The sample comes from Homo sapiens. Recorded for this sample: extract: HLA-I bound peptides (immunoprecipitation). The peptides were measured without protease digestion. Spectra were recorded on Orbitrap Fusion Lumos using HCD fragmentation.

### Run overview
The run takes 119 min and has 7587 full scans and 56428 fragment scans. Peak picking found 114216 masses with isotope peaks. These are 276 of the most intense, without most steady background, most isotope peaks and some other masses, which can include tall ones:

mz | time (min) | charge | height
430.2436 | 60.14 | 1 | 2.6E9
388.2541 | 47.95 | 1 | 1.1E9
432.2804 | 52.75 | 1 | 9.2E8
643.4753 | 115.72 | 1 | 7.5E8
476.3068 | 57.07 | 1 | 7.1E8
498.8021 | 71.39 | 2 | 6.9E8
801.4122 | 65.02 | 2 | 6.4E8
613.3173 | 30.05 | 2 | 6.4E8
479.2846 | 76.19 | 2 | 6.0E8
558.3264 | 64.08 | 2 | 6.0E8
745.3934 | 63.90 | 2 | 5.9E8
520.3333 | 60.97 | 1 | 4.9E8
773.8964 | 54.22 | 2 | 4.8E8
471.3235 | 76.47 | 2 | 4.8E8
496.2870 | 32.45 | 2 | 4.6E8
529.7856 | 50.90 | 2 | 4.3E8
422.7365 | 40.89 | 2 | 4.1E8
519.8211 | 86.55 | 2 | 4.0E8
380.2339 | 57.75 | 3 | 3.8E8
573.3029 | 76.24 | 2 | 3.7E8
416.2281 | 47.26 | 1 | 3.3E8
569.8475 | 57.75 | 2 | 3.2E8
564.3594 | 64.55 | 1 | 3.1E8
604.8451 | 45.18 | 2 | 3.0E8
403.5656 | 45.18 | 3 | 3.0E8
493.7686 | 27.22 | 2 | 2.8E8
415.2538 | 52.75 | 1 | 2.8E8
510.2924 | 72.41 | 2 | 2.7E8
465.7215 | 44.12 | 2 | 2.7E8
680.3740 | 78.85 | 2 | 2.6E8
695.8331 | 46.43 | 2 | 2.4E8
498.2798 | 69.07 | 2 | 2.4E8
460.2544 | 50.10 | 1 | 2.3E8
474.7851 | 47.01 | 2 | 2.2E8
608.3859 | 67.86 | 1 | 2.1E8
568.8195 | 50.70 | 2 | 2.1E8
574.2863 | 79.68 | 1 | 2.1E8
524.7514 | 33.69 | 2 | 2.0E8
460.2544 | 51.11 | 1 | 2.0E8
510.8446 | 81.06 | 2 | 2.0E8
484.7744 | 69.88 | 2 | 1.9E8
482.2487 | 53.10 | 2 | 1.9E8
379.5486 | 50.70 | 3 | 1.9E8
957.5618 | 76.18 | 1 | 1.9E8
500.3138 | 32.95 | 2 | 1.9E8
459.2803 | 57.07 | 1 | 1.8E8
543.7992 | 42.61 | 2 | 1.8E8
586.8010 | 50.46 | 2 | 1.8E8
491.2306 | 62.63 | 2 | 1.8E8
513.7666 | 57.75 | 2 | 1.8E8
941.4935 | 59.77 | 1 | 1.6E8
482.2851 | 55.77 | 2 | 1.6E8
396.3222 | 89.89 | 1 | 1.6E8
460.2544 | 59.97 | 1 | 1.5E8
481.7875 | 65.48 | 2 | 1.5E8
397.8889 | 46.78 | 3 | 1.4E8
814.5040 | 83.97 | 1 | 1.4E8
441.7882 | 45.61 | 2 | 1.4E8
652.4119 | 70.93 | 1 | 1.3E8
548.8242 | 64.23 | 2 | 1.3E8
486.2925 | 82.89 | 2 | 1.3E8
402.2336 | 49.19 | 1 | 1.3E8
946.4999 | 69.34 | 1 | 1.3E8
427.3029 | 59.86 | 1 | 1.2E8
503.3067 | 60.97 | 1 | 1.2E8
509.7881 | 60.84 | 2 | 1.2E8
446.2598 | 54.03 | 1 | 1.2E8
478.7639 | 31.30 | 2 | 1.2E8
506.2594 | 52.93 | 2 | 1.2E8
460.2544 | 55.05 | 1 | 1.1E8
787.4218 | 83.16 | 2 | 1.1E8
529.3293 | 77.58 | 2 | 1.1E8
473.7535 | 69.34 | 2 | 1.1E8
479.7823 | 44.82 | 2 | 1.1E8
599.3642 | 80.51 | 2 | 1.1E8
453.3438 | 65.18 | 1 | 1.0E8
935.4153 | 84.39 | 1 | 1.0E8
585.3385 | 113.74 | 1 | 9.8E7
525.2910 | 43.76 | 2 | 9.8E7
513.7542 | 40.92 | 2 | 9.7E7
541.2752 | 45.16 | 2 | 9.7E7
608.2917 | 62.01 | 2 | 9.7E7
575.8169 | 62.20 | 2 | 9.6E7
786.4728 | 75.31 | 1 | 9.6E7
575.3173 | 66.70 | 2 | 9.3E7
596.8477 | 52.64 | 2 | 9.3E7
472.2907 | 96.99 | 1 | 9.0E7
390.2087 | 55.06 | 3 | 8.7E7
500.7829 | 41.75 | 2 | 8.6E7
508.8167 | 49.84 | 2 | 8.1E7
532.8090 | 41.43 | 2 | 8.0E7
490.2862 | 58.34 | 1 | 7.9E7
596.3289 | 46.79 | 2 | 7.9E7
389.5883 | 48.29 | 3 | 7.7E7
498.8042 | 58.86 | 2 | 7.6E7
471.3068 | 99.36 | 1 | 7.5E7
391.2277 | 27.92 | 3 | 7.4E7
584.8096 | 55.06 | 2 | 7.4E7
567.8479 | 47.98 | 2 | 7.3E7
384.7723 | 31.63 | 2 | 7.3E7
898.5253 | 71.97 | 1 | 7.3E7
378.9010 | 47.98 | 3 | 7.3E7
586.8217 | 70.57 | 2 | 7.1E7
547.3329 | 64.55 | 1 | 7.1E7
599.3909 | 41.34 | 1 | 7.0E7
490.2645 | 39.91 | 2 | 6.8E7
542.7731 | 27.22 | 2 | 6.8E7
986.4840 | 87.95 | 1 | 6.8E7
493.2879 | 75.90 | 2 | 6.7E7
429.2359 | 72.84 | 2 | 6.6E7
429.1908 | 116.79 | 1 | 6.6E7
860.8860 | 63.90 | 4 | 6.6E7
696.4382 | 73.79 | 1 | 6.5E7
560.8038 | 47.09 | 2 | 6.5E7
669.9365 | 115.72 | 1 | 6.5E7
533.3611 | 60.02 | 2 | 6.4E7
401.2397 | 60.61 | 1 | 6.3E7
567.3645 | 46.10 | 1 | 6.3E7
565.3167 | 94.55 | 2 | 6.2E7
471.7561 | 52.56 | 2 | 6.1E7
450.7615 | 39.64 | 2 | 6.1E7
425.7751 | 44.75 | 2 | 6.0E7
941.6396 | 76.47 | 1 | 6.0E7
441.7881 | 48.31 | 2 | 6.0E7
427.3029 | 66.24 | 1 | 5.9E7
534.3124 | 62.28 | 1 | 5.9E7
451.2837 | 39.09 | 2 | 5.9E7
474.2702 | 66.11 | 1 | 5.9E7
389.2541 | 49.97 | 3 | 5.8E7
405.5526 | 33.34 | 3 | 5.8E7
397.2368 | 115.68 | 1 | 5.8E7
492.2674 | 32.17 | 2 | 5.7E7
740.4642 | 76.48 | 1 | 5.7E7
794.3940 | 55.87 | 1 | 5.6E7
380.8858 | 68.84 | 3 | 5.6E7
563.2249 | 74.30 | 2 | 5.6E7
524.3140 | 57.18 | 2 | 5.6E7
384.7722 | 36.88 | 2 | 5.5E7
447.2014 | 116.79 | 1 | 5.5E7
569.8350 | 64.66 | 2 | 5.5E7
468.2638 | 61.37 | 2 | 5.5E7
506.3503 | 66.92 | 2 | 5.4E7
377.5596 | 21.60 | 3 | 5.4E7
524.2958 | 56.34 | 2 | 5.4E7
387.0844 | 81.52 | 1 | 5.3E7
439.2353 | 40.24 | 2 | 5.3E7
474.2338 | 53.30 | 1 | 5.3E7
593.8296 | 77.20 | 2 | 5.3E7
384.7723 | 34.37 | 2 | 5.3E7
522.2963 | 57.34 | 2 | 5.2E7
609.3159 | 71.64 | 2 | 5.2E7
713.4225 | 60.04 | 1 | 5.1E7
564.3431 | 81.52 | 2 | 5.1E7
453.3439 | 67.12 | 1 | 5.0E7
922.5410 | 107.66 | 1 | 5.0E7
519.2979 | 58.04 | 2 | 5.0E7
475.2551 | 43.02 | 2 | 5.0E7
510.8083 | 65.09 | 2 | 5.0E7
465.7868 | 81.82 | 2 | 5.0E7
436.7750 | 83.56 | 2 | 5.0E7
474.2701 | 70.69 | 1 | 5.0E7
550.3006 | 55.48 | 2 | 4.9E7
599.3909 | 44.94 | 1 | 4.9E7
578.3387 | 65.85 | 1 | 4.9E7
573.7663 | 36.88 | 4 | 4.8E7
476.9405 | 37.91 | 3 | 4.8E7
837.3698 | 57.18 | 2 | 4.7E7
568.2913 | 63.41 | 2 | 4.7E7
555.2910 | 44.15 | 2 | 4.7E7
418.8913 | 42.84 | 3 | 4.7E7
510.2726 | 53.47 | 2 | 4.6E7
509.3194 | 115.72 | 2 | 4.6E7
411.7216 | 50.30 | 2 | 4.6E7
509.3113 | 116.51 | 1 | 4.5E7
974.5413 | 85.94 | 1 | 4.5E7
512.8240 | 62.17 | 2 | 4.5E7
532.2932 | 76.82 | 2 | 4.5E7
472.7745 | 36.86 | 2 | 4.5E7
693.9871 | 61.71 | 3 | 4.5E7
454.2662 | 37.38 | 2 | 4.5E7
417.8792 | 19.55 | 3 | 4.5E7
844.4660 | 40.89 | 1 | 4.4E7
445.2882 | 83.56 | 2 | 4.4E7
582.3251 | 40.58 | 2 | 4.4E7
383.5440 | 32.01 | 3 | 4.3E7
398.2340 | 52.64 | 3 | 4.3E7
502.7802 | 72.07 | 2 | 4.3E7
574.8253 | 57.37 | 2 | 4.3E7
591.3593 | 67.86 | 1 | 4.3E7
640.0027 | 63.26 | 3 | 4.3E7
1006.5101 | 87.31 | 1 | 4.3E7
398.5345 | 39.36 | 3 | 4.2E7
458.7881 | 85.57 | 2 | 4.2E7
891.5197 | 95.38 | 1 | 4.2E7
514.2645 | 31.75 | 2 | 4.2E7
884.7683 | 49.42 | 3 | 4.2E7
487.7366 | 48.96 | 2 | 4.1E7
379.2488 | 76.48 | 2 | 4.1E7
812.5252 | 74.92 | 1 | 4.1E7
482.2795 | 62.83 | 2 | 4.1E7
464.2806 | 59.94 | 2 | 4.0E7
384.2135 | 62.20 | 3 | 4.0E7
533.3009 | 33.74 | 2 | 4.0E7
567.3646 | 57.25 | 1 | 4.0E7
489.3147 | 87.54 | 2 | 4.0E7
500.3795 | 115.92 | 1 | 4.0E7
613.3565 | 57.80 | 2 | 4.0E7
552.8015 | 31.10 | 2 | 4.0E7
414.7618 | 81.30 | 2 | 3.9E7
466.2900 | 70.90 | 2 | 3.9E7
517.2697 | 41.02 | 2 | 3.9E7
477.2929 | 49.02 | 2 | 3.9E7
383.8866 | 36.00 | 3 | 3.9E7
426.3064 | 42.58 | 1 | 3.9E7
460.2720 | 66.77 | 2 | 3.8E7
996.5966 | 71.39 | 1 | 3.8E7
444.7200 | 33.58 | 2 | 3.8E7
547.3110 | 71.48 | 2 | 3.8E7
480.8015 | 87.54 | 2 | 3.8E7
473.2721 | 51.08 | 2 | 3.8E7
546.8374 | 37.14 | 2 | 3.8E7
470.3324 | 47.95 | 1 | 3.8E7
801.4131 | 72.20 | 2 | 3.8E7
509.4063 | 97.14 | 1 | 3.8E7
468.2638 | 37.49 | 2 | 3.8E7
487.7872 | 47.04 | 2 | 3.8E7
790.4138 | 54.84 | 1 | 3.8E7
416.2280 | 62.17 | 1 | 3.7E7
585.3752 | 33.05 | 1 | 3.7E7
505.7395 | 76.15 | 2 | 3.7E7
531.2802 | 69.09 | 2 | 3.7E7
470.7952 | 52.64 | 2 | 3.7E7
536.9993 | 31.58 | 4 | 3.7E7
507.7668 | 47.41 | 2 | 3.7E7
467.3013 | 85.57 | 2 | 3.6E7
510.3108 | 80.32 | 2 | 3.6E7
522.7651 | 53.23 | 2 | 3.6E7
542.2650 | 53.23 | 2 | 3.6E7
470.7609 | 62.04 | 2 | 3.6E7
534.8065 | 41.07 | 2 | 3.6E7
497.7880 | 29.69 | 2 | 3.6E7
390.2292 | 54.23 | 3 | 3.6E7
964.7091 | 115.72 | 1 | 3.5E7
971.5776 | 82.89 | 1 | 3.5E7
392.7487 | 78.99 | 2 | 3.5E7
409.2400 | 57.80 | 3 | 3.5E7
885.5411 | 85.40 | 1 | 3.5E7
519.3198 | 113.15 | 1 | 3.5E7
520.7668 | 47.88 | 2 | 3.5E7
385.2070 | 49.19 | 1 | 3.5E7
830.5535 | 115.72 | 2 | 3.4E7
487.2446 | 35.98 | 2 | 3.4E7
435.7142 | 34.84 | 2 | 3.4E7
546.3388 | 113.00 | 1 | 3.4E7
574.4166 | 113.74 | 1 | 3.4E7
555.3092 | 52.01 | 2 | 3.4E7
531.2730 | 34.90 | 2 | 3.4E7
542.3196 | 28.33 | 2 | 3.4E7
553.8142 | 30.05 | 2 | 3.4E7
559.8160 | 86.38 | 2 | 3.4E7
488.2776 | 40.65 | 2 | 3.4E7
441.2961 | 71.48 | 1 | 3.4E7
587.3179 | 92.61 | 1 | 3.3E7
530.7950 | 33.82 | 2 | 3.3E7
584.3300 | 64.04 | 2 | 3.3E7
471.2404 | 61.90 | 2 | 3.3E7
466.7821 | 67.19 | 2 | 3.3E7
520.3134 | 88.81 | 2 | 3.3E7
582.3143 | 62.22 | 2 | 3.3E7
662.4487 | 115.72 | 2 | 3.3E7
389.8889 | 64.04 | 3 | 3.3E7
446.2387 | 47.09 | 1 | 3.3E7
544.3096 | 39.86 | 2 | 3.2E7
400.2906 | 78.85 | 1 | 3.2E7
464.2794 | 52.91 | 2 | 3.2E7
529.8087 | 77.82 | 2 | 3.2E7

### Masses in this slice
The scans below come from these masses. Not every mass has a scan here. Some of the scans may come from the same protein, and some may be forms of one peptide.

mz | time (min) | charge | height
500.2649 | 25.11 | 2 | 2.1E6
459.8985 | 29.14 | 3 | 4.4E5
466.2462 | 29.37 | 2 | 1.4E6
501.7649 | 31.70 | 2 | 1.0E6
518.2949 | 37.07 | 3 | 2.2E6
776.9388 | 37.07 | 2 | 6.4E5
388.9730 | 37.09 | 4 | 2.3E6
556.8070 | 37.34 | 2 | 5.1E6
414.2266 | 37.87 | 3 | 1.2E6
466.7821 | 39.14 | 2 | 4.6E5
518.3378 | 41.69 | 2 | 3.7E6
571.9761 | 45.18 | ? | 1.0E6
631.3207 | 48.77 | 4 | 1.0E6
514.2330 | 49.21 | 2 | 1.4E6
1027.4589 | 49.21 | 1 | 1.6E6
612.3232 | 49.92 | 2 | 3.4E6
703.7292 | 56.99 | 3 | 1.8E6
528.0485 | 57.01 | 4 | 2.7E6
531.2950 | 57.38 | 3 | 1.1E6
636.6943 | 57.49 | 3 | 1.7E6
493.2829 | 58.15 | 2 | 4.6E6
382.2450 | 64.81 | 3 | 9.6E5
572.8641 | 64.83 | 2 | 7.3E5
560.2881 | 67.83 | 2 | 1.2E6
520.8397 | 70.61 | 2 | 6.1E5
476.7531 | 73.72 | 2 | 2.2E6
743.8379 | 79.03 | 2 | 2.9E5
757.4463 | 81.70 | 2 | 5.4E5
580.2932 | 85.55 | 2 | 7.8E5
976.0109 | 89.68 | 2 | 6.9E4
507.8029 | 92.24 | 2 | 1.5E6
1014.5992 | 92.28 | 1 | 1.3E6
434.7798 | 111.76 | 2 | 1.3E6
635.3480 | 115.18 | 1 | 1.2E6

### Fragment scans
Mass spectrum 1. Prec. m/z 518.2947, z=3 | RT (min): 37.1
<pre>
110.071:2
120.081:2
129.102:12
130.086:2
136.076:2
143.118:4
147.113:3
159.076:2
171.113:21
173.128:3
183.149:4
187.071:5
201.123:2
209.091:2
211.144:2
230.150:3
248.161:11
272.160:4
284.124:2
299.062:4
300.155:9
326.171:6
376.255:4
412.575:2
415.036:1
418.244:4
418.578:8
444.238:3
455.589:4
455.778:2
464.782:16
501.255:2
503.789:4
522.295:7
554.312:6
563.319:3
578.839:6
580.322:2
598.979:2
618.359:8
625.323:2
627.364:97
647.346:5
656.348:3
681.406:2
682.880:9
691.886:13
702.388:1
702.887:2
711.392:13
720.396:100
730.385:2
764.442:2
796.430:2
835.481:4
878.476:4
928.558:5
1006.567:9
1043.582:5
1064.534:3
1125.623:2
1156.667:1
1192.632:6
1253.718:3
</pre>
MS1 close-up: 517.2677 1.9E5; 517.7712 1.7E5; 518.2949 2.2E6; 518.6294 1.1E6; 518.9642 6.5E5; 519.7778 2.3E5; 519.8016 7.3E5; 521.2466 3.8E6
Ranking:
- IGEPIDERGPIKTK (99%)
Protein: ATP synthase F(1) complex subunit beta, mitochondrial (ATP5F1B, P06576)
Marked peaks:
y1-H2O+ 129.102
y1-NH3+ 130.086
a2+ 143.118
y1+ 147.113
internal-GE-CO 159.076
b2+ 171.113
internal-PI-CO 183.149
internal-GE 187.071
internal-PI 211.144
y2-H2O+ 230.150
y2+ 248.161
a3+ 272.160
internal-GEP 284.124
b3+ 300.155
internal-PID 326.171
y3+ 376.255
y11+++ 418.578
y8-H2O++ 455.778
y8++ 464.782
y9++ 522.295
y10++ 578.839
y11-H2O++ 618.359
b6+ 625.323
y11++ 627.364
y12-H2O++ 682.880
y12++ 691.886
y13-H2O++ 711.392
y13++ 720.396
y8+ 928.558
y9+ 1043.582
b10+ 1064.534
y10+ 1156.667
y11+ 1253.718

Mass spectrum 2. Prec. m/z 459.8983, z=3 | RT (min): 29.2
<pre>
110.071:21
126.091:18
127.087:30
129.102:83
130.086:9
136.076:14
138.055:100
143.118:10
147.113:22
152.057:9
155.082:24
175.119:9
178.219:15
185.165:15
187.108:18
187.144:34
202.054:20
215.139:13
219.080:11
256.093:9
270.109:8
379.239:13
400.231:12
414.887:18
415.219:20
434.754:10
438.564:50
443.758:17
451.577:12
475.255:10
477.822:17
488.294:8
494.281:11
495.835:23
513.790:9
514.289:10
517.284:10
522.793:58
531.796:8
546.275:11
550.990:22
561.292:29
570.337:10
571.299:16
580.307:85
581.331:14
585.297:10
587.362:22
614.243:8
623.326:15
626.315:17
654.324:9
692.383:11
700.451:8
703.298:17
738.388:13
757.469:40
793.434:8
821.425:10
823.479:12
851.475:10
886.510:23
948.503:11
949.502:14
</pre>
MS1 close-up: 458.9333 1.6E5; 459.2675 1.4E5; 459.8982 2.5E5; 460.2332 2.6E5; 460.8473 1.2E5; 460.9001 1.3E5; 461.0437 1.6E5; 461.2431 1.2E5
Ranking:
- AM(ox)DGTEGLVRGQK (99%)
Protein: ATP synthase F(1) complex subunit beta, mitochondrial (ATP5F1B, P06576)
Marked peaks:
y1-H2O+ 129.102
y1-NH3+ 130.086
y1+ 147.113
b2-CH4SO+ 155.082
b2+ 219.080
b3-CH4SO+ 270.109
y7++ 379.239
y8-H2O++ 434.754
prec-CH4SO+++ 438.564
y8++ 443.758
y4+ 488.294
y9++ 494.281
y10-H2O++ 513.790
y10-H2O++ 13C 514.289
y10++ 522.793
y5-NH3+ 570.337
y11-H2O++ 571.299
y11++ 580.307
y5+ 587.362
b7-CH4SO+ 614.243
y6+ 700.451
y7+ 757.469
y8+ 886.510

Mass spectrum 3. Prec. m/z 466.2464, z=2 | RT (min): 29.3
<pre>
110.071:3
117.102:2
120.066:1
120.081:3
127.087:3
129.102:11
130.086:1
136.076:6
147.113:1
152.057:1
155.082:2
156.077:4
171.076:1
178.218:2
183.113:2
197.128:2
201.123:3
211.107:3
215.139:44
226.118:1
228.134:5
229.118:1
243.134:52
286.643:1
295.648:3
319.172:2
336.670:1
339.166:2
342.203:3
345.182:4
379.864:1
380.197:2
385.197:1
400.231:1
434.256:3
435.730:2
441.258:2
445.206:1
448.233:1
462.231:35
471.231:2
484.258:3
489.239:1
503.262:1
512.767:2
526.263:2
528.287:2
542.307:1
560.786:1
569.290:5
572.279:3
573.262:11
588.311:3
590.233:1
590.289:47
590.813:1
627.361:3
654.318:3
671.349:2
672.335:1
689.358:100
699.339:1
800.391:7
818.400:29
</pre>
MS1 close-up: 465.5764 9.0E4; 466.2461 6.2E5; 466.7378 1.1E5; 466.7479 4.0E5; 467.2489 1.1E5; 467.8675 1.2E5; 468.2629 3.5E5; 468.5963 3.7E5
Ranking:
- LEVQGRET (99%)
Protein: ATP synthase F(1) complex subunit beta, mitochondrial (ATP5F1B, P06576)
Marked peaks:
y1+ 120.066
internal-EV-CO 201.123
internal-EV-H2O 211.107
a2+ 215.139
internal-VQ 228.134
internal-EV 229.118
b2+ 243.134
y5-H2O++ 286.643
y5++ 295.648
y6-NH3++ 336.670
b3+ 342.203
y6++ 345.182
internal-VQGR 441.258
y4-NH3+ 445.206
y4+ 462.231
internal-QGRE 471.231
y5-H2O+ 572.279
y5-NH3+ 573.262
y5+ 590.289
y6-H2O+ 671.349
y6-NH3+ 672.335
y6+ 689.358
y7-H2O+ 800.391
y7+ 818.400

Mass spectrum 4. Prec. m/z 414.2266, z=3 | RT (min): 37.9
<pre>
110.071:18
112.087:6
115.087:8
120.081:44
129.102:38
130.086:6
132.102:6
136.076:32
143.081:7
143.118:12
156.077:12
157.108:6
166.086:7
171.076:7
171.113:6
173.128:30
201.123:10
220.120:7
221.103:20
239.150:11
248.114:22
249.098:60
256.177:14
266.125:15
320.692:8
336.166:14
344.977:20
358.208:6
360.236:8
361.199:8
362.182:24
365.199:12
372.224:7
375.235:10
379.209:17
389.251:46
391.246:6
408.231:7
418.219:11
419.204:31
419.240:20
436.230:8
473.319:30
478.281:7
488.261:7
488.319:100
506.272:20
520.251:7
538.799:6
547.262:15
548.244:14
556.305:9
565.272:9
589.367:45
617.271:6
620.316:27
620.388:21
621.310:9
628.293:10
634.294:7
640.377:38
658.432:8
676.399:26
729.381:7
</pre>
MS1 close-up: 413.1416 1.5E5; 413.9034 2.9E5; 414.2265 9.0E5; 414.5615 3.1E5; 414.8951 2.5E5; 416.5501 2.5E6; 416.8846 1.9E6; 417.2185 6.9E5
Ranking:
- QHLGESTVRTI (99%)
Protein: ATP synthase F(1) complex subunit beta, mitochondrial (ATP5F1B, P06576)
Marked peaks:
Imm-H 110.071
Imm-R-NH3 112.087
y1+ 132.102
internal-LG-CO 143.118
internal-LG 171.113
internal-TV-CO 173.128
internal-TV 201.123
b2-H2O+ 248.114
b2-NH3+ 249.098
internal-VR 256.177
b2+ 266.125
b3-H2O+ 361.199
b3-NH3+ 362.182
y3-NH3+ 372.224
b3+ 379.209
y3+ 389.251
b4-H2O+ 418.219
b4-NH3+ 419.204
b4+ 436.230
y4+ 488.319
b5-H2O+ 547.262
b5-NH3+ 548.244
b5+ 565.272
y5+ 589.367
b6-H2O+ 634.294
y6+ 676.399

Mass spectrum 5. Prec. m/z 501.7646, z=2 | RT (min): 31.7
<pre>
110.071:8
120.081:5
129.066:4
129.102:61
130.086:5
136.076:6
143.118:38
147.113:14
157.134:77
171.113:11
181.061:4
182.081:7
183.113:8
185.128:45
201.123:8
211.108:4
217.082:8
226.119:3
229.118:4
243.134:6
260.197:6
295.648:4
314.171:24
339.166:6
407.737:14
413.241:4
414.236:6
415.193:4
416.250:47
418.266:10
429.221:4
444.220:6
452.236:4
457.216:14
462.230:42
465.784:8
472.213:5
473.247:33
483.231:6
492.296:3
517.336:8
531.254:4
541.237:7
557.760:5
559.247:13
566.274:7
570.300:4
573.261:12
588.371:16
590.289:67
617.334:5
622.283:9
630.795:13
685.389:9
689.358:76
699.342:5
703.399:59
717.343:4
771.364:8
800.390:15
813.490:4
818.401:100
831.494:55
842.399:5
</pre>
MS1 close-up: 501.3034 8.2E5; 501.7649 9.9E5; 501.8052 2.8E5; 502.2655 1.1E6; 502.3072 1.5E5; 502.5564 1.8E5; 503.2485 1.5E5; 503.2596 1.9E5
Relative to scan 3, this peptide measures about 71.04 Da heavier. The peaks in common include scan 3's y4+, y5+, y5++, y6+ and y7+. Moved by the same mass: scan 3's b2+ to 314.171 (b3+ here), b3+ to 413.241 (b4+ here).
Ranking:
- ALEVQGRET (99%)
Protein: ATP synthase F(1) complex subunit beta, mitochondrial (ATP5F1B, P06576)
Marked peaks:
a2+ 157.134
b2+ 185.128
internal-EV-CO 201.123
internal-EV-H2O 211.108
internal-EV 229.118
internal-LE 243.134
y5++ 295.648
b3+ 314.171
b4+ 413.241
y4-H2O+ 444.220
y4+ 462.230
y5-NH3+ 573.261
y5+ 590.289
y6+ 689.358
y7-H2O+ 800.390
y7+ 818.401
Another precursor seems to contribute: AVKDAVGTLK [z=2] - y1+ 147.113, b2+ 171.113, y2+ 260.197, b4+ 414.236, y4+ 418.266, y5+ 517.336, y6+ 588.371, y7+ 703.399, y8+ 831.494

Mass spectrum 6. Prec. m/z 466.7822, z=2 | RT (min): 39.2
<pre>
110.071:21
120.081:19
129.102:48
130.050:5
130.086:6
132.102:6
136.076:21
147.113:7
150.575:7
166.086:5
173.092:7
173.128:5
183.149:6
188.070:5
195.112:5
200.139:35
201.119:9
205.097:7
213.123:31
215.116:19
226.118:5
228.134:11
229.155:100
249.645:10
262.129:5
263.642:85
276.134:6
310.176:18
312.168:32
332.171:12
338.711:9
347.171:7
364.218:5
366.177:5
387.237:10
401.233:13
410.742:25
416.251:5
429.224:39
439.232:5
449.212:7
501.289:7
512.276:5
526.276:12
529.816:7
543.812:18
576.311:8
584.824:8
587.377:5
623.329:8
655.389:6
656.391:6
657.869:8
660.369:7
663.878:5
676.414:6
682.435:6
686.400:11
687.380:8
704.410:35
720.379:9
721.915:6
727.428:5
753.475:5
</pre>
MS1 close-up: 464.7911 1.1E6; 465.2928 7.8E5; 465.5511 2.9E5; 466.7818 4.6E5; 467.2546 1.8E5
Ranking:
- KTKQFAPI (70%)
Protein: ATP synthase F(1) complex subunit beta, mitochondrial (ATP5F1B, P06576), if the peptide is right
Marked peaks:
Imm-F 120.081
y1+ 132.102
b2-NH3+ 213.123
y2+ 229.155
internal-QFA 347.171
b7++ 401.233
a6+ 676.414
b6-H2O+ 686.400
b6-NH3+ 687.380
b6+ 704.410

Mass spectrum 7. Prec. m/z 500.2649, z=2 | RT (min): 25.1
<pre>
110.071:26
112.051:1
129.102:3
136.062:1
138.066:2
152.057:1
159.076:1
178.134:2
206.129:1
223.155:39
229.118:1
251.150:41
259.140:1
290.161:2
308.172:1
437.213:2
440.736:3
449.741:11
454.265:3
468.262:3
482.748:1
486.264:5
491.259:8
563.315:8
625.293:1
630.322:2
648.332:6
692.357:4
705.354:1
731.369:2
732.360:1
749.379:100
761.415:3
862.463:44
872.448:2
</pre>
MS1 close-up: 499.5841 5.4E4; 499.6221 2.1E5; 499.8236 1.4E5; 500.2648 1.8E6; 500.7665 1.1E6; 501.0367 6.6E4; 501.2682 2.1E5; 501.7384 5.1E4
Ranking:
- HLGESTVRT (99%)
Protein: ATP synthase F(1) complex subunit beta, mitochondrial (ATP5F1B, P06576)
Marked peaks:
Imm-H 110.071
a2+ 223.155
b2+ 251.150
y2-NH3+ 259.140
b3-H2O+ 290.161
b3+ 308.172
b4+ 437.213
b8++ 440.736
prec-H2O++ 491.259
y5+ 563.315
b6+ 625.293
y6+ 692.357
y7-H2O+ 731.369
y7+ 749.379
y8+ 862.463

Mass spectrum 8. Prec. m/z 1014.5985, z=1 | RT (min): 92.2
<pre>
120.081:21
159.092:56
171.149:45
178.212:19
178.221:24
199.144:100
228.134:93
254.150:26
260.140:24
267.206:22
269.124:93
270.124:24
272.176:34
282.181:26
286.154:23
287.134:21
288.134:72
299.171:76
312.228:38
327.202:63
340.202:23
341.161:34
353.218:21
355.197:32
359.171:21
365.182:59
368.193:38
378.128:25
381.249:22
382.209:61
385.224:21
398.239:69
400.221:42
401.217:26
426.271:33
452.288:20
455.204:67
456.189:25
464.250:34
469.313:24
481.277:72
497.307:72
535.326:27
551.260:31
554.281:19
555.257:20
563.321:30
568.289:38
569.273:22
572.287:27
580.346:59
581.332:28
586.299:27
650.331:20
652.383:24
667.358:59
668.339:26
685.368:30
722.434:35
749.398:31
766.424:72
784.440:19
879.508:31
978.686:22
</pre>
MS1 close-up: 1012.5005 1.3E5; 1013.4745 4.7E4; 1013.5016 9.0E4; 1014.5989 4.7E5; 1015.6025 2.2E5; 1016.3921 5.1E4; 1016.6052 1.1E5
Ranking:
- VVLNATWLV (98%)
Protein: Stearoyl-CoA desaturase (SCD, O00767)
Marked peaks:
Imm-W 159.092
a2+ 171.149
b2+ 199.144
internal-NAT-H2O 269.124
internal-NAT 287.134
internal-LNA 299.171
b3+ 312.228
internal-VLN 327.202
internal-ATW-H2O 341.161
internal-ATW 359.171
internal-VLNA 398.239
internal-LNAT 400.221
internal-TWL 401.217
b4+ 426.271
a5+ 469.313
b5+ 497.307
b6-H2O+ 580.346
b6-NH3+ 581.332
y6-H2O+ 685.368
b7-H2O+ 766.424
b7+ 784.440
b8-H2O+ 879.508

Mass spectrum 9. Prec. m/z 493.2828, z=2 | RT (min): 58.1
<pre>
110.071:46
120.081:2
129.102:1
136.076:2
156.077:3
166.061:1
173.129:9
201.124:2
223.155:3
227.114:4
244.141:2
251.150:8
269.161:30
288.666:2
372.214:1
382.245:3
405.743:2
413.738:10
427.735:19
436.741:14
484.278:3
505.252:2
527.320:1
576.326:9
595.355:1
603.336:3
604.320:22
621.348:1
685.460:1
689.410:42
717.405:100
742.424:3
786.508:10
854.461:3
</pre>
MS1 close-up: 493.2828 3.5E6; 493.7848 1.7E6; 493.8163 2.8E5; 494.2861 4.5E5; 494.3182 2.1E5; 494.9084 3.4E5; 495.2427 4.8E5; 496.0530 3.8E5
Ranking:
- SRFGGVLHL (99%)
Protein: Phosphatidylinositol-glycan-specific phospholipase D (GPLD1, P80108)
Marked peaks:
Imm-H 110.071
Imm-F 120.081
b2-NH3+ 227.114
b2+ 244.141
y2-H2O+ 251.150
y2+ 269.161
y3+ 382.245
b8++ 427.735
prec-H2O++ 484.278
b5+ 505.252
a6+ 576.326
y6+ 595.355
b6+ 604.320
a7+ 689.410
b7+ 717.405
y7+ 742.424
b8+ 854.461

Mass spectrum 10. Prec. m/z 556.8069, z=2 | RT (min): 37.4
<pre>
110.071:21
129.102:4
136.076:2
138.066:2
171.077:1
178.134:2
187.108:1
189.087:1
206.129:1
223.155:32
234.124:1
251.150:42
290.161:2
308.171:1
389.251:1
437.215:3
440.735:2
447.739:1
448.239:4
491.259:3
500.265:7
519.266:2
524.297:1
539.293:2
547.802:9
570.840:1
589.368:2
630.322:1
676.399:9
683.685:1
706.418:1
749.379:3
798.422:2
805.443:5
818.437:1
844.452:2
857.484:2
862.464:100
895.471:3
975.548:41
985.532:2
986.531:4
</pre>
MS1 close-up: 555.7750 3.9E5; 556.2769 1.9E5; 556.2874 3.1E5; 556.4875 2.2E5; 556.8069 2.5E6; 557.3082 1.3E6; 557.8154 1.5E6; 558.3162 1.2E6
Against scan 7, this peptide measures about 113.08 Da heavier. Shared peaks include scan 7's b2+, b3+, b4+ and b8++. Moved by the same mass: that scan's y5+ to 676.399 (y6+ here), y6+ to 805.443 (y7+ here), y7+ to 862.464 (y8+ here), y8+ to 975.548 (y9+ here).
Ranking:
- HLGESTVRTI (99%)
Protein: ATP synthase F(1) complex subunit beta, mitochondrial (ATP5F1B, P06576)
Marked peaks:
Imm-H 110.071
internal-ST-H2O 171.077
internal-ST 189.087
a2+ 223.155
b2+ 251.150
b3-H2O+ 290.161
b3+ 308.171
y3+ 389.251
b4+ 437.215
b8++ 440.735
b9++ 491.259
prec-H2O++ 547.802
y5+ 589.368
y6+ 676.399
y7+ 805.443
y8-H2O+ 844.452
y8+ 862.464
y9+ 975.548

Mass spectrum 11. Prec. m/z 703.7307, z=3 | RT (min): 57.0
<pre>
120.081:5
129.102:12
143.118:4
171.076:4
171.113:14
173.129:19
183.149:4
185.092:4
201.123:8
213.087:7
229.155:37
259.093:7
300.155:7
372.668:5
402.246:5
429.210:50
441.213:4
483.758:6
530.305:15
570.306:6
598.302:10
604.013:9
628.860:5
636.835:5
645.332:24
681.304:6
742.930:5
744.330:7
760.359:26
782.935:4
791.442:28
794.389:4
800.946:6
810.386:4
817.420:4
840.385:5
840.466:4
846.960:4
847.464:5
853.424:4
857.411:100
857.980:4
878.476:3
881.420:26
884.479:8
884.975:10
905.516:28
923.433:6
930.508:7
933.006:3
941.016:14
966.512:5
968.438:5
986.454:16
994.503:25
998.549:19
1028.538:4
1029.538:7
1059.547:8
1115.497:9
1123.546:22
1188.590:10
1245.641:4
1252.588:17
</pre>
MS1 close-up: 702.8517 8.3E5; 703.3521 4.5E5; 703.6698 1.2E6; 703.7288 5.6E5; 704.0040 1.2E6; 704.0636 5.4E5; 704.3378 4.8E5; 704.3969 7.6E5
Compared with scan 1, this peptide measures about 556.31 Da heavier. Shared peaks include scan 1's b2+ and b3+. Moved by the same mass, divided by the ion's charge: that scan's y8++ to 742.930 (y13++ here), y11++ to 905.516 (y16++ here), y11+++ to 604.013 (y16+++ here), y13++ to 998.549 (y18++ here).
Ranking:
- IGEPIDERGPIKTKQFAPI (90%)
Protein: ATP synthase F(1) complex subunit beta, mitochondrial (ATP5F1B, P06576)
Marked peaks:
Imm-F 120.081
a2+ 143.118
b2+ 171.113
y2+ 229.155
b3+ 300.155
y16+++ 604.013
y13++ 742.930
y14-H2O++ 791.442
y16++ 905.516
b17++ 941.016
y18++ 998.549
Another precursor seems to contribute: SLLM(ox)HPDALEEPDDQNRI [z=3] - b2+ 201.123, y3+ 402.246, y4+ 530.305, b5+ 598.302, y5+ 645.332, y6+ 760.359, b7+ 810.386, y7+ 857.411, b8+ 881.420, y8+ 986.454, b9+ 994.503, y9+ 1115.497, b10+ 1123.546, b11+ 1252.588

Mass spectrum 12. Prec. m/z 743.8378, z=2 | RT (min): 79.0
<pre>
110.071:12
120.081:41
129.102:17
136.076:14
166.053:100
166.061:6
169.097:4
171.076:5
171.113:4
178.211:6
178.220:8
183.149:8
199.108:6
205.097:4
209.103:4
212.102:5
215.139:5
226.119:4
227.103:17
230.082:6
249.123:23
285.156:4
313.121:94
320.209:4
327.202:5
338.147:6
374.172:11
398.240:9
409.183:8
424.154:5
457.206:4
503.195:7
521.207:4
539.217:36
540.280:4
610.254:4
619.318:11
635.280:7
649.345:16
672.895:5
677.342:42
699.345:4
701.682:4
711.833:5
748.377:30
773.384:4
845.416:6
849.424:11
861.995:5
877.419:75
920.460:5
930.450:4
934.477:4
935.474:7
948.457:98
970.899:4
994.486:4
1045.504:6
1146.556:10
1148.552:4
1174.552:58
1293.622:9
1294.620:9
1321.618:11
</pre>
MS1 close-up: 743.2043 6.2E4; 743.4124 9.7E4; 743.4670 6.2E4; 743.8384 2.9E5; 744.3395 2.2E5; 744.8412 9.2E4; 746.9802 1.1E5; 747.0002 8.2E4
Ranking:
- (pyro)-QFAPIHAEAPEFM(ox) (99%)
Protein: ATP synthase F(1) complex subunit beta, mitochondrial (ATP5F1B, P06576)
Marked peaks:
Imm-H 110.071
Imm-F 120.081
y1+ 166.053
internal-AP 169.097
internal-PE-CO 199.108
internal-HA 209.103
internal-PE 227.103
y2-CH4SO+ 249.123
y2+ 313.121
internal-HAE 338.147
internal-PEF 374.172
b4-H2O+ 409.183
y3-H2O+ 424.154
y4-H2O+ 521.207
y4+ 539.217
b5+ 540.280
y5+ 610.254
internal-PIHAEA 619.318
a6+ 649.345
b6+ 677.342
prec-CH4SO++ 711.833
b7+ 748.377
a8+ 849.424
b8+ 877.419
a9+ 920.460
b9-H2O+ 930.450
b9+ 948.457
b10+ 1045.504
a11+ 1146.556
b11+ 1174.552
a12+ 1293.622
a12+ 13C 1294.620
b12+ 1321.618

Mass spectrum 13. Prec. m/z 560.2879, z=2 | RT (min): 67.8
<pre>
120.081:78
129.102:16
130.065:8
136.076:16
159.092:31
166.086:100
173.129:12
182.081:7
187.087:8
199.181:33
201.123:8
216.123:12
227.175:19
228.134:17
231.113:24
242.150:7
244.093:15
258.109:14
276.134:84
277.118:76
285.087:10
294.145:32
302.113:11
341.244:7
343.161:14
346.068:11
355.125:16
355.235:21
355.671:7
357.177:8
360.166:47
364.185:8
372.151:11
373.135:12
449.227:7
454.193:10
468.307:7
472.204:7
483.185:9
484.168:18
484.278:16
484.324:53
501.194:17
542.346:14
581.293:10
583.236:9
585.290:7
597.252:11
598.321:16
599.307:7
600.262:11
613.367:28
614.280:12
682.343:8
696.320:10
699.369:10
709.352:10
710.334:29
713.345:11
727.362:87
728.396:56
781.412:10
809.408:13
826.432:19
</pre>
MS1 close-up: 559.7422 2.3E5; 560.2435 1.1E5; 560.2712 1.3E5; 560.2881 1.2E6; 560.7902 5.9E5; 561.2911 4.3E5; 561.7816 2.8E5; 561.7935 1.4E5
Ranking:
- QLDENLIQF (95%)
Protein: Citron Rho-interacting kinase (CIT, O14578)
Marked peaks:
Imm-F 120.081
y1+ 166.086
b2+ 242.150
y2-H2O+ 276.134
y2-NH3+ 277.118
y2+ 294.145
b3+ 357.177
internal-LDEN 472.204
b5-NH3+ 583.236
b5+ 600.262
b6-NH3+ 696.320
b6+ 713.345
b7-NH3+ 809.408
b7+ 826.432
Another precursor seems to contribute: LLQENEVQF [z=2] - b2+ 227.175, b3+ 355.235, b4+ 484.278, b5+ 598.321, b6+ 727.362

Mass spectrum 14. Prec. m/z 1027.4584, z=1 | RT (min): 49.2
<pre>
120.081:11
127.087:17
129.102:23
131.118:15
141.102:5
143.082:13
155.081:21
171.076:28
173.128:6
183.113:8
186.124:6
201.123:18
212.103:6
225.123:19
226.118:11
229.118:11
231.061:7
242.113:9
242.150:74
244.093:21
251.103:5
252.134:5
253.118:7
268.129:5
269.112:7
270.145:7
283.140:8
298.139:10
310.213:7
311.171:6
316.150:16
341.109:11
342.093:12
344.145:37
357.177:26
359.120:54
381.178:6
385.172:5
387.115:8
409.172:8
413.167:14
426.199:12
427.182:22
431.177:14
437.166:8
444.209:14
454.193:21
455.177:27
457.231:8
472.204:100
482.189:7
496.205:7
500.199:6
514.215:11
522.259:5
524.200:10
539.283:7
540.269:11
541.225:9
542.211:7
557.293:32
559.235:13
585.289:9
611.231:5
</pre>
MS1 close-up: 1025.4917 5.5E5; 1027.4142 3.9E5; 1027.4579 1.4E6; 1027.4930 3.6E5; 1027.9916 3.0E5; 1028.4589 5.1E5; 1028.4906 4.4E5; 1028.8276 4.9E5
Ranking:
- LQDDISSSY (99%)
Protein: Stearoyl-CoA desaturase (SCD, O00767)
Marked peaks:
b2+ 242.150
y2-H2O+ 251.103
y2+ 269.112
internal-DIS-H2O 298.139
internal-DIS 316.150
internal-DDI 344.145
b3+ 357.177
internal-QDD 359.120
internal-DDIS 431.177
a4+ 444.209
b4-H2O+ 454.193
b4-NH3+ 455.177
b4+ 472.204
a5+ 557.293
b5+ 585.289

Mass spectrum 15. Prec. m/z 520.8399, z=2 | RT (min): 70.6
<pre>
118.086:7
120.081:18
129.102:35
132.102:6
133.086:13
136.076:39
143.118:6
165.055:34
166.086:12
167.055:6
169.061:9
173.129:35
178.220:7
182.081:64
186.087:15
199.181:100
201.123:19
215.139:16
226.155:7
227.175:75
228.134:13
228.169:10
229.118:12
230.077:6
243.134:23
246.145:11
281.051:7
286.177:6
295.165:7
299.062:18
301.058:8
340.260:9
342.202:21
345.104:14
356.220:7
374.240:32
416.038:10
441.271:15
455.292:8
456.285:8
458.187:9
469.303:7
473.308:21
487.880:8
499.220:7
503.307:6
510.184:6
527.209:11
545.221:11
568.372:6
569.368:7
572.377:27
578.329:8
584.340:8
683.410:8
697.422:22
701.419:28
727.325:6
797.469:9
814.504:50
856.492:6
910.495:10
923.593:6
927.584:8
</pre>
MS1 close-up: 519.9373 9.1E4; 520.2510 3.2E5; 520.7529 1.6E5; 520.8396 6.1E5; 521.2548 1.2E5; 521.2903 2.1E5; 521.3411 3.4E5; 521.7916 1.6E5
Ranking:
- LLLEVVKQV (99%)
Protein: Neurobeachin-like protein 1 (NBEAL1, Q6ZS30)
Marked peaks:
y1+ 118.086
a2+ 199.181
internal-LE-CO 215.139
b2+ 227.175
y2-H2O+ 228.134
internal-VK 228.169
y2-NH3+ 229.118
internal-LE 243.134
y2+ 246.145
b3+ 340.260
internal-LEV 342.202
internal-LLE 356.220
y3+ 374.240
internal-LEVV 441.271
y8-H2O++ 455.292
y4-NH3+ 456.285
b4+ 469.303
y4+ 473.308
b5+ 568.372
y5+ 572.377
y6-H2O+ 683.410
y6+ 701.419
y7+ 814.504
b8+ 923.593
y8+ 927.584

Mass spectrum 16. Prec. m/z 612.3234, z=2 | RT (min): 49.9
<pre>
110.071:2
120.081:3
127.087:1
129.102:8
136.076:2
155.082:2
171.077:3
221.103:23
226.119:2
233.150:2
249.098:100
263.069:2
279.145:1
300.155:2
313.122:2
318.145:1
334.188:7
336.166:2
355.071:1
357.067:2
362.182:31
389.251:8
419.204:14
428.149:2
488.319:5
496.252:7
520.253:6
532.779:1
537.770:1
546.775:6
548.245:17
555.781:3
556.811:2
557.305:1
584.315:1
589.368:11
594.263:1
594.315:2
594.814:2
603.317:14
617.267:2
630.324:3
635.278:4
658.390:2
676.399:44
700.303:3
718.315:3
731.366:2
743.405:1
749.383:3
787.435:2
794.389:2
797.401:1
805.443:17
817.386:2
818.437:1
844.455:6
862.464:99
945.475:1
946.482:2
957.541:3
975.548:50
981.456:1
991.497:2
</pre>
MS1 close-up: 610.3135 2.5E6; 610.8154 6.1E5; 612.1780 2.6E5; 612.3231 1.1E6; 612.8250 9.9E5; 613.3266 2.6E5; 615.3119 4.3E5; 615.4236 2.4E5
Compared with scan 4, this peptide measures about 17.03 Da lighter. Recurring here: scan 4's y3+, y4+, y5+ and y6+. Moved by the same mass: that scan's b2+ to 249.098, b3+ to 362.182, b4+ to 419.204, b5+ to 548.245.
Ranking:
- (pyro)-QHLGESTVRTI (99%)
Protein: ATP synthase F(1) complex subunit beta, mitochondrial (ATP5F1B, P06576)
Marked peaks:
Imm-H 110.071
a2+ 221.103
y2+ 233.150
b2+ 249.098
internal-LGE 300.155
b6++ 318.145
a3+ 334.188
b3+ 362.182
y3+ 389.251
b4+ 419.204
y4+ 488.319
b9++ 496.252
a5+ 520.253
b10-H2O++ 537.770
b10++ 546.775
b5+ 548.245
y10++ 556.811
y5+ 589.368
prec-H2O++ 603.317
b6-H2O+ 617.267
b6+ 635.278
y6-H2O+ 658.390
y6+ 676.399
b7-H2O+ 718.315
y7-H2O+ 787.435
y7+ 805.443
b8-H2O+ 817.386
y8-H2O+ 844.455
y8+ 862.464
y9-H2O+ 957.541
y9+ 975.548
b9+ 991.497

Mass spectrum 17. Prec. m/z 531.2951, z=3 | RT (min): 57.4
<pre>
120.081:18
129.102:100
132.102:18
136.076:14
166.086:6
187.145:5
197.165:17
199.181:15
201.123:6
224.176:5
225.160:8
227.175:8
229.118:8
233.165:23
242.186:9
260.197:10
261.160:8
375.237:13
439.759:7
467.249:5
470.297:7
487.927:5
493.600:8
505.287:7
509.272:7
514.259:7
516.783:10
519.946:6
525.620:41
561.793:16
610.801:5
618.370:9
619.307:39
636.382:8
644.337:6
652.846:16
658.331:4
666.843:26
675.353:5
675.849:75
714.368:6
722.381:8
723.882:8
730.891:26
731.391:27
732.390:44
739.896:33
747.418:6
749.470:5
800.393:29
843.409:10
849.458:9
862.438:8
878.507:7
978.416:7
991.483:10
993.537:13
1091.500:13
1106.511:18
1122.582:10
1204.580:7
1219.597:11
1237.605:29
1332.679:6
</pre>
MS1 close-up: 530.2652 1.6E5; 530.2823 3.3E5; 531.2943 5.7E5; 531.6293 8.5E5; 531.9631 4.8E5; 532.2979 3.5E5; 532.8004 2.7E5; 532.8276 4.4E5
Ranking:
- KLLDEDEIRGYKL (99%)
Protein: 17S U2 SnRNP complex component HTATSF1 (HTATSF1, O43719)
Marked peaks:
y1+ 132.102
Imm-Y 136.076
internal-LL-CO 199.181
internal-LD-CO 201.123
b2-H2O+ 224.176
b2-NH3+ 225.160
internal-LL 227.175
internal-LD 229.118
b2+ 242.186
y2+ 260.197
y6++ 375.237
y7++ 439.759
b4+ 470.297
internal-RGYK 505.287
internal-DEIR 514.259
prec-NH3+++ 525.620
y9++ 561.793
y10++ 619.307
y5+ 636.382
b11-NH3++ 658.331
b11++ 666.843
y11++ 675.849
b6+ 714.368
b12-NH3++ 722.381
y12-NH3++ 723.882
b12++ 730.891
b12++ 13C 731.391
y12++ 732.390
y6+ 749.470
b7+ 843.409
y7+ 878.507
y8+ 993.537
y9+ 1122.582
y10-H2O+ 1219.597
y10+ 1237.605
b11+ 1332.679

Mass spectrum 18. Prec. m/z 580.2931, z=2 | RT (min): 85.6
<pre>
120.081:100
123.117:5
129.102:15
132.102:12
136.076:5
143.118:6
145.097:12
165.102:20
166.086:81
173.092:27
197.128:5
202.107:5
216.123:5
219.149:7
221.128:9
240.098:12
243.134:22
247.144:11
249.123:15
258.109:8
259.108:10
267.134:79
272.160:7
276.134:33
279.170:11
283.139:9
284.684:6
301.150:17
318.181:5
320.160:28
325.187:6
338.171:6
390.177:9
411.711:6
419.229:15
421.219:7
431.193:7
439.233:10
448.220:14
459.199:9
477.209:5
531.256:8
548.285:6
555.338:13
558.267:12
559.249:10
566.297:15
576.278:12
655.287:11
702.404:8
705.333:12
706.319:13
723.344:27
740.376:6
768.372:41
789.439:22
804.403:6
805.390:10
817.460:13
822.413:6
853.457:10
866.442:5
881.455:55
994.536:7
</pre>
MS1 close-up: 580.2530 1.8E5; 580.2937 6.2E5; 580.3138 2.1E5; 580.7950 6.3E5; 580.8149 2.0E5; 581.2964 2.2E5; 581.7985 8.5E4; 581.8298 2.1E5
Ranking:
- FQNSVFVATF (95%)
Protein: Stearoyl-CoA desaturase (SCD, O00767)
Marked peaks:
Imm-F 120.081
internal-AT-CO 145.097
y1+ 166.086
internal-AT 173.092
internal-VF-CO 219.149
internal-VF 247.144
y2-H2O+ 249.123
b2-NH3+ 259.108
y2+ 267.134
internal-VAT 272.160
b2+ 276.134
internal-NSV-H2O 283.139
internal-NSV 301.150
internal-FVA 318.181
y3-H2O+ 320.160
y3+ 338.171
b3+ 390.177
y4-H2O+ 419.229
internal-NSVF 448.220
b4-H2O+ 459.199
b4+ 477.209
a5+ 548.285
b5-H2O+ 558.267
b5-NH3+ 559.249
y5-H2O+ 566.297
b5+ 576.278
b6-H2O+ 705.333
b6-NH3+ 706.319
b6+ 723.344
b7-H2O+ 804.403
b7-NH3+ 805.390
b7+ 822.413
y8-H2O+ 866.442

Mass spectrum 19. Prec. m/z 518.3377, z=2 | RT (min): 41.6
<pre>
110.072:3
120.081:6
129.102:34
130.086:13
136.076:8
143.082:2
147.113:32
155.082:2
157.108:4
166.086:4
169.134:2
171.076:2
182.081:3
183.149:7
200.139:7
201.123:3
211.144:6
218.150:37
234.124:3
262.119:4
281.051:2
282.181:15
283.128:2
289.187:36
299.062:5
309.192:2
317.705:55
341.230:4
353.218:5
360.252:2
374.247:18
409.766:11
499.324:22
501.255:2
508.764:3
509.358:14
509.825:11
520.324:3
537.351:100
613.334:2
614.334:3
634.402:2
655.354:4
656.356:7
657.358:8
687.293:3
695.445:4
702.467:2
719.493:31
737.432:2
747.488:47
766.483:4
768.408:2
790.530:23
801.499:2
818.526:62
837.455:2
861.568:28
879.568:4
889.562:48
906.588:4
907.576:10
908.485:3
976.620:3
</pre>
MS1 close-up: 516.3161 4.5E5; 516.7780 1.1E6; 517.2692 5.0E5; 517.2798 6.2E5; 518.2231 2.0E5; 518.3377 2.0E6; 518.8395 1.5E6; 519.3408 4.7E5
Ranking:
- RIAPVPIAAK (99%)
Protein: Krueppel-like factor 15 (KLF15, Q9UIH9)
Marked peaks:
y1-H2O+ 129.102
y1-NH3+ 130.086
internal-AA 143.082
y1+ 147.113
internal-PI-CO 183.149
y2-H2O+ 200.139
y2-NH3+ 201.123
internal-PI 211.144
y2+ 218.150
internal-IAP 282.181
y3+ 289.187
b6-NH3++ 309.192
b6++ 317.705
b3+ 341.230
internal-PIAA 353.218
b7++ 374.247
b8++ 409.766
y5+ 499.324
a5+ 509.358
prec-NH3++ 509.825
b5-NH3+ 520.324
b5+ 537.351
b6+ 634.402
y7+ 695.445
a7+ 719.493
b7+ 747.488
y8+ 766.483
a8+ 790.530
b8-NH3+ 801.499
b8+ 818.526
a9+ 861.568
y9+ 879.568
b9+ 889.562

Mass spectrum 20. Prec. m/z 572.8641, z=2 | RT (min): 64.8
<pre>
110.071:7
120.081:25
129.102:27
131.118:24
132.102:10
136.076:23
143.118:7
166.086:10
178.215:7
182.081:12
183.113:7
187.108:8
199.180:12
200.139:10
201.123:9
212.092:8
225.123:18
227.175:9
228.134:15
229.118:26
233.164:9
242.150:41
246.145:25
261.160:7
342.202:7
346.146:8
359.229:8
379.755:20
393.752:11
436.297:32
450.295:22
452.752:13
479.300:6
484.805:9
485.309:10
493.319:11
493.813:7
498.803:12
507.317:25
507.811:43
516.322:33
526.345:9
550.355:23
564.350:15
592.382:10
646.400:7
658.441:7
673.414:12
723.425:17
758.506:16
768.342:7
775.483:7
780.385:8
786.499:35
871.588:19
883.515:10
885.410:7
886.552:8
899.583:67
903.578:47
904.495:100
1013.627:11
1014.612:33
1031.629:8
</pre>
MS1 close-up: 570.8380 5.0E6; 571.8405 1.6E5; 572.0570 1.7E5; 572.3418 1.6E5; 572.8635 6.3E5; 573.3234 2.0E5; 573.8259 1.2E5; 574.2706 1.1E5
Ranking:
- LQKRFILNL (99%)
Protein: Proteasome subunit beta type-2 (PSMB2, P49721)
Marked peaks:
Imm-F 120.081
y1+ 132.102
internal-IL-CO 199.180
b2-NH3+ 225.123
internal-IL 227.175
y2-H2O+ 228.134
y2-NH3+ 229.118
internal-FI-CO 233.164
b2+ 242.150
y2+ 246.145
internal-FI 261.160
y3-NH3+ 342.202
y3+ 359.229
b6++ 393.752
b7++ 450.295
b8-NH3++ 498.803
b8++ 507.317
y8-NH3++ 507.811
y8++ 516.322
b4+ 526.345
prec-NH3++ 564.350
b5+ 673.414
a6+ 758.506
y6+ 775.483
b6+ 786.499
a7+ 871.588
y7-NH3+ 886.552
b7+ 899.583
y7+ 903.578
b8+ 1013.627
y8-NH3+ 1014.612
y8+ 1031.629

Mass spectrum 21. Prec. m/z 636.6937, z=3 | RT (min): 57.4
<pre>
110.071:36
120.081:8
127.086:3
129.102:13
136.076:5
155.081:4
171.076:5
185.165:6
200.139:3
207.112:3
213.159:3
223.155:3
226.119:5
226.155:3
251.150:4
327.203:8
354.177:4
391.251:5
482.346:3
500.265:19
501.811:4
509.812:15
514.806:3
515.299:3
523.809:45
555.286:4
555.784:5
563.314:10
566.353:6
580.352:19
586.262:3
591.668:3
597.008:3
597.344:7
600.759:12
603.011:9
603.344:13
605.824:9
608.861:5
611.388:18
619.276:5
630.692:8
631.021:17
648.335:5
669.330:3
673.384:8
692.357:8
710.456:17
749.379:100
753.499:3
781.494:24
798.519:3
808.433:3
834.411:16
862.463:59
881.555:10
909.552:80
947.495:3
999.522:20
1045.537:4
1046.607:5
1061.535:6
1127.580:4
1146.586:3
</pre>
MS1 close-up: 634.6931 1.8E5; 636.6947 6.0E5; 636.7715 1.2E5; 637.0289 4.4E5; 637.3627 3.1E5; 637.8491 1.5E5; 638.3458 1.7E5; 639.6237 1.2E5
Compared with scan 7, the neutral mass is about 908.54 Da heavier. Shared peaks include that scan's y5+, y6+, y7+ and y8+.
Ranking:
- RLVLEVAQHLGESTVRT (99%)
Protein: ATP synthase F(1) complex subunit beta, mitochondrial (ATP5F1B, P06576)
Marked peaks:
Imm-H 110.071
b2-NH3++ 127.086
internal-HL-CO 223.155
internal-HL 251.150
b7++ 391.251
b4+ 482.346
y9++ 500.265
b9-H2O++ 514.806
b9-NH3++ 515.299
b9++ 523.809
y10-H2O++ 555.286
y10-NH3++ 555.784
y5+ 563.314
b10++ 580.352
b11++ 608.861
b5+ 611.388
prec-H2O+++ 630.692
prec-NH3+++ 631.021
b12++ 673.384
y6+ 692.357
b6+ 710.456
y7+ 749.379
a7+ 753.499
b7+ 781.494
y8+ 862.463
a8+ 881.555
b8+ 909.552
y9+ 999.522
b9+ 1046.607
y10+ 1127.580
Another precursor seems to contribute: VINLPNNNTKF [z=2] - b2+ 213.159, b3+ 327.203, y7+ 834.411, y8+ 947.495, y9+ 1061.535

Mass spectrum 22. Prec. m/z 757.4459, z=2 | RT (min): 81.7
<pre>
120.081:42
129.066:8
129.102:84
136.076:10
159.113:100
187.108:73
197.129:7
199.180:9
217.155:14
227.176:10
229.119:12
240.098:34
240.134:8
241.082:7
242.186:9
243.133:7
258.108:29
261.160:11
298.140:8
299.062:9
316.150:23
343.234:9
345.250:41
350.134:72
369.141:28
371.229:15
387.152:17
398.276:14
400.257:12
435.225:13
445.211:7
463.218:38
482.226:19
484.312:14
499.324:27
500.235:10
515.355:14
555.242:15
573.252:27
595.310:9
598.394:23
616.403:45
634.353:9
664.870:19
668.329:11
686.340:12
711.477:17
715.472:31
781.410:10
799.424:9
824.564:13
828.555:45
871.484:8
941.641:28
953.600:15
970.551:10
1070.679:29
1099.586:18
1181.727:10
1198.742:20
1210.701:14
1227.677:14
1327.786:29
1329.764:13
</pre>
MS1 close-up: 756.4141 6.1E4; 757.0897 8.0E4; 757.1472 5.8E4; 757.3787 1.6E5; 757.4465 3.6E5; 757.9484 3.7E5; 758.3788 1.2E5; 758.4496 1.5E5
Ranking:
- SVEQEILVTGIKVV (99%)
Protein: ATP synthase F(1) complex subunit beta, mitochondrial (ATP5F1B, P06576)
Marked peaks:
a2+ 159.113
b2+ 187.108
internal-IL-CO 199.180
y2+ 217.155
internal-IL 227.176
internal-VE 229.119
internal-EQ-H2O 240.098
internal-IK 242.186
internal-EI 243.133
internal-EQ 258.108
b3-H2O+ 298.140
b3+ 316.150
y3+ 345.250
internal-EQE-H2O 369.141
internal-LVTG 371.229
internal-EQE 387.152
internal-GIKV 398.276
internal-TGIK 400.257
internal-EQEI 500.235
y5+ 515.355
b5-H2O+ 555.242
b5+ 573.252
y6-H2O+ 598.394
y6+ 616.403
b6-H2O+ 668.329
b6+ 686.340
y7+ 715.472
b7-H2O+ 781.410
b7+ 799.424
y8+ 828.555
y9+ 941.641
y10+ 1070.679
y11+ 1198.742
y12+ 1327.786

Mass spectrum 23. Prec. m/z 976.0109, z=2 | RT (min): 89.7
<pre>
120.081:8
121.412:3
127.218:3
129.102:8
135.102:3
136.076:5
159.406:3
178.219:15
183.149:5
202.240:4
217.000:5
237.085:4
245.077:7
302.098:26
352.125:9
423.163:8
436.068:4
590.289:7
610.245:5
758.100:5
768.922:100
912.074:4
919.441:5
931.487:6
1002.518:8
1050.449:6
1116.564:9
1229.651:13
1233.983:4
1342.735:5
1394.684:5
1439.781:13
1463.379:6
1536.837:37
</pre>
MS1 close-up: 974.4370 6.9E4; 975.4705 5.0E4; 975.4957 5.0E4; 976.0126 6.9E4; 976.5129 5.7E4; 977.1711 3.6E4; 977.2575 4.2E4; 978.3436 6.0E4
Ranking:
- DEGLPPILNALEVQGRET (99%)
Protein: ATP synthase F(1) complex subunit beta, mitochondrial (ATP5F1B, P06576)
Marked peaks:
b2+ 245.077
b3+ 302.098
y5+ 590.289
y14++ 768.922
y8+ 931.487
y9+ 1002.518
y10+ 1116.564
y11+ 1229.651
y12+ 1342.735
y13+ 1439.781
y14+ 1536.837

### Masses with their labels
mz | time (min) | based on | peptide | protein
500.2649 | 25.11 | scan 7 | HLGESTVRT | ATP5F1B
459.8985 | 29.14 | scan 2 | AM(ox)DGTEGLVRGQK | ATP5F1B
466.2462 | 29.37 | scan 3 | LEVQGRET | ATP5F1B
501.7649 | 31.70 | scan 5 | ALEVQGRET | ATP5F1B
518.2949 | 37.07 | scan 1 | IGEPIDERGPIKTK | ATP5F1B
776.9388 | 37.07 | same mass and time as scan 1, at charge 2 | IGEPIDERGPIKTK | ATP5F1B
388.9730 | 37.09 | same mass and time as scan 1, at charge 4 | IGEPIDERGPIKTK | ATP5F1B
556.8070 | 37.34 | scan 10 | HLGESTVRTI | ATP5F1B
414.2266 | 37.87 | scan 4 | QHLGESTVRTI | ATP5F1B
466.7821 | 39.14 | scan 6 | KTKQFAPI (uncertain) | ATP5F1B, if the peptide is right
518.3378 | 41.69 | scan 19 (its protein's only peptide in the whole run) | RIAPVPIAAK | KLF15 (rests on one peptide)
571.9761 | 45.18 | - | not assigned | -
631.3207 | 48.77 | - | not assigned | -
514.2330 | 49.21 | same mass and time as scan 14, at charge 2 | LQDDISSSY | SCD
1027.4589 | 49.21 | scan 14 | LQDDISSSY | SCD
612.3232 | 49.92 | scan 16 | (pyro)-QHLGESTVRTI | ATP5F1B
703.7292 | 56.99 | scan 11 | IGEPIDERGPIKTKQFAPI | ATP5F1B
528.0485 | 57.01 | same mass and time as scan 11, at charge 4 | IGEPIDERGPIKTKQFAPI | ATP5F1B
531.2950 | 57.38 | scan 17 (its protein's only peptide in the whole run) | KLLDEDEIRGYKL | HTATSF1 (rests on one peptide)
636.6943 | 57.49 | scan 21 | RLVLEVAQHLGESTVRT | ATP5F1B
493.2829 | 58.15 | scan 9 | SRFGGVLHL | GPLD1
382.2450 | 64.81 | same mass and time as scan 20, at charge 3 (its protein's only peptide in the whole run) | LQKRFILNL | PSMB2 (rests on one peptide)
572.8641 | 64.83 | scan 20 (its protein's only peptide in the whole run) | LQKRFILNL | PSMB2 (rests on one peptide)
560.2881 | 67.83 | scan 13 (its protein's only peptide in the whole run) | QLDENLIQF | CIT (rests on one peptide)
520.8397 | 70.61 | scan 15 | LLLEVVKQV | NBEAL1
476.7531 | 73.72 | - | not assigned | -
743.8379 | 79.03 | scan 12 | (pyro)-QFAPIHAEAPEFM(ox) | ATP5F1B
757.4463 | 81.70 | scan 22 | SVEQEILVTGIKVV | ATP5F1B
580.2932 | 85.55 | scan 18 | FQNSVFVATF | SCD
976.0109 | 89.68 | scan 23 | DEGLPPILNALEVQGRET | ATP5F1B
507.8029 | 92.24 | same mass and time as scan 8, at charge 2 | VVLNATWLV | SCD
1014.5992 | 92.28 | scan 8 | VVLNATWLV | SCD
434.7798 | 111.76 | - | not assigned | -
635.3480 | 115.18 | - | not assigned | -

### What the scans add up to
- Scans 1, 2, 3, 4, 5, 7, 10, 11, 12, 16, 21, 22 and 23: 12 peptides of ATP synthase F(1) complex subunit beta, mitochondrial (ATP5F1B, P06576). These scans cover residues 76-124, 148-174 and 177-190 of its 529 residues. Scan 6 may belong here too.
- Scans 8, 14 and 18: 3 peptides of Stearoyl-CoA desaturase (SCD, O00767). These scans cover residues 6-14, 242-251 and 256-264 of its 359 residues.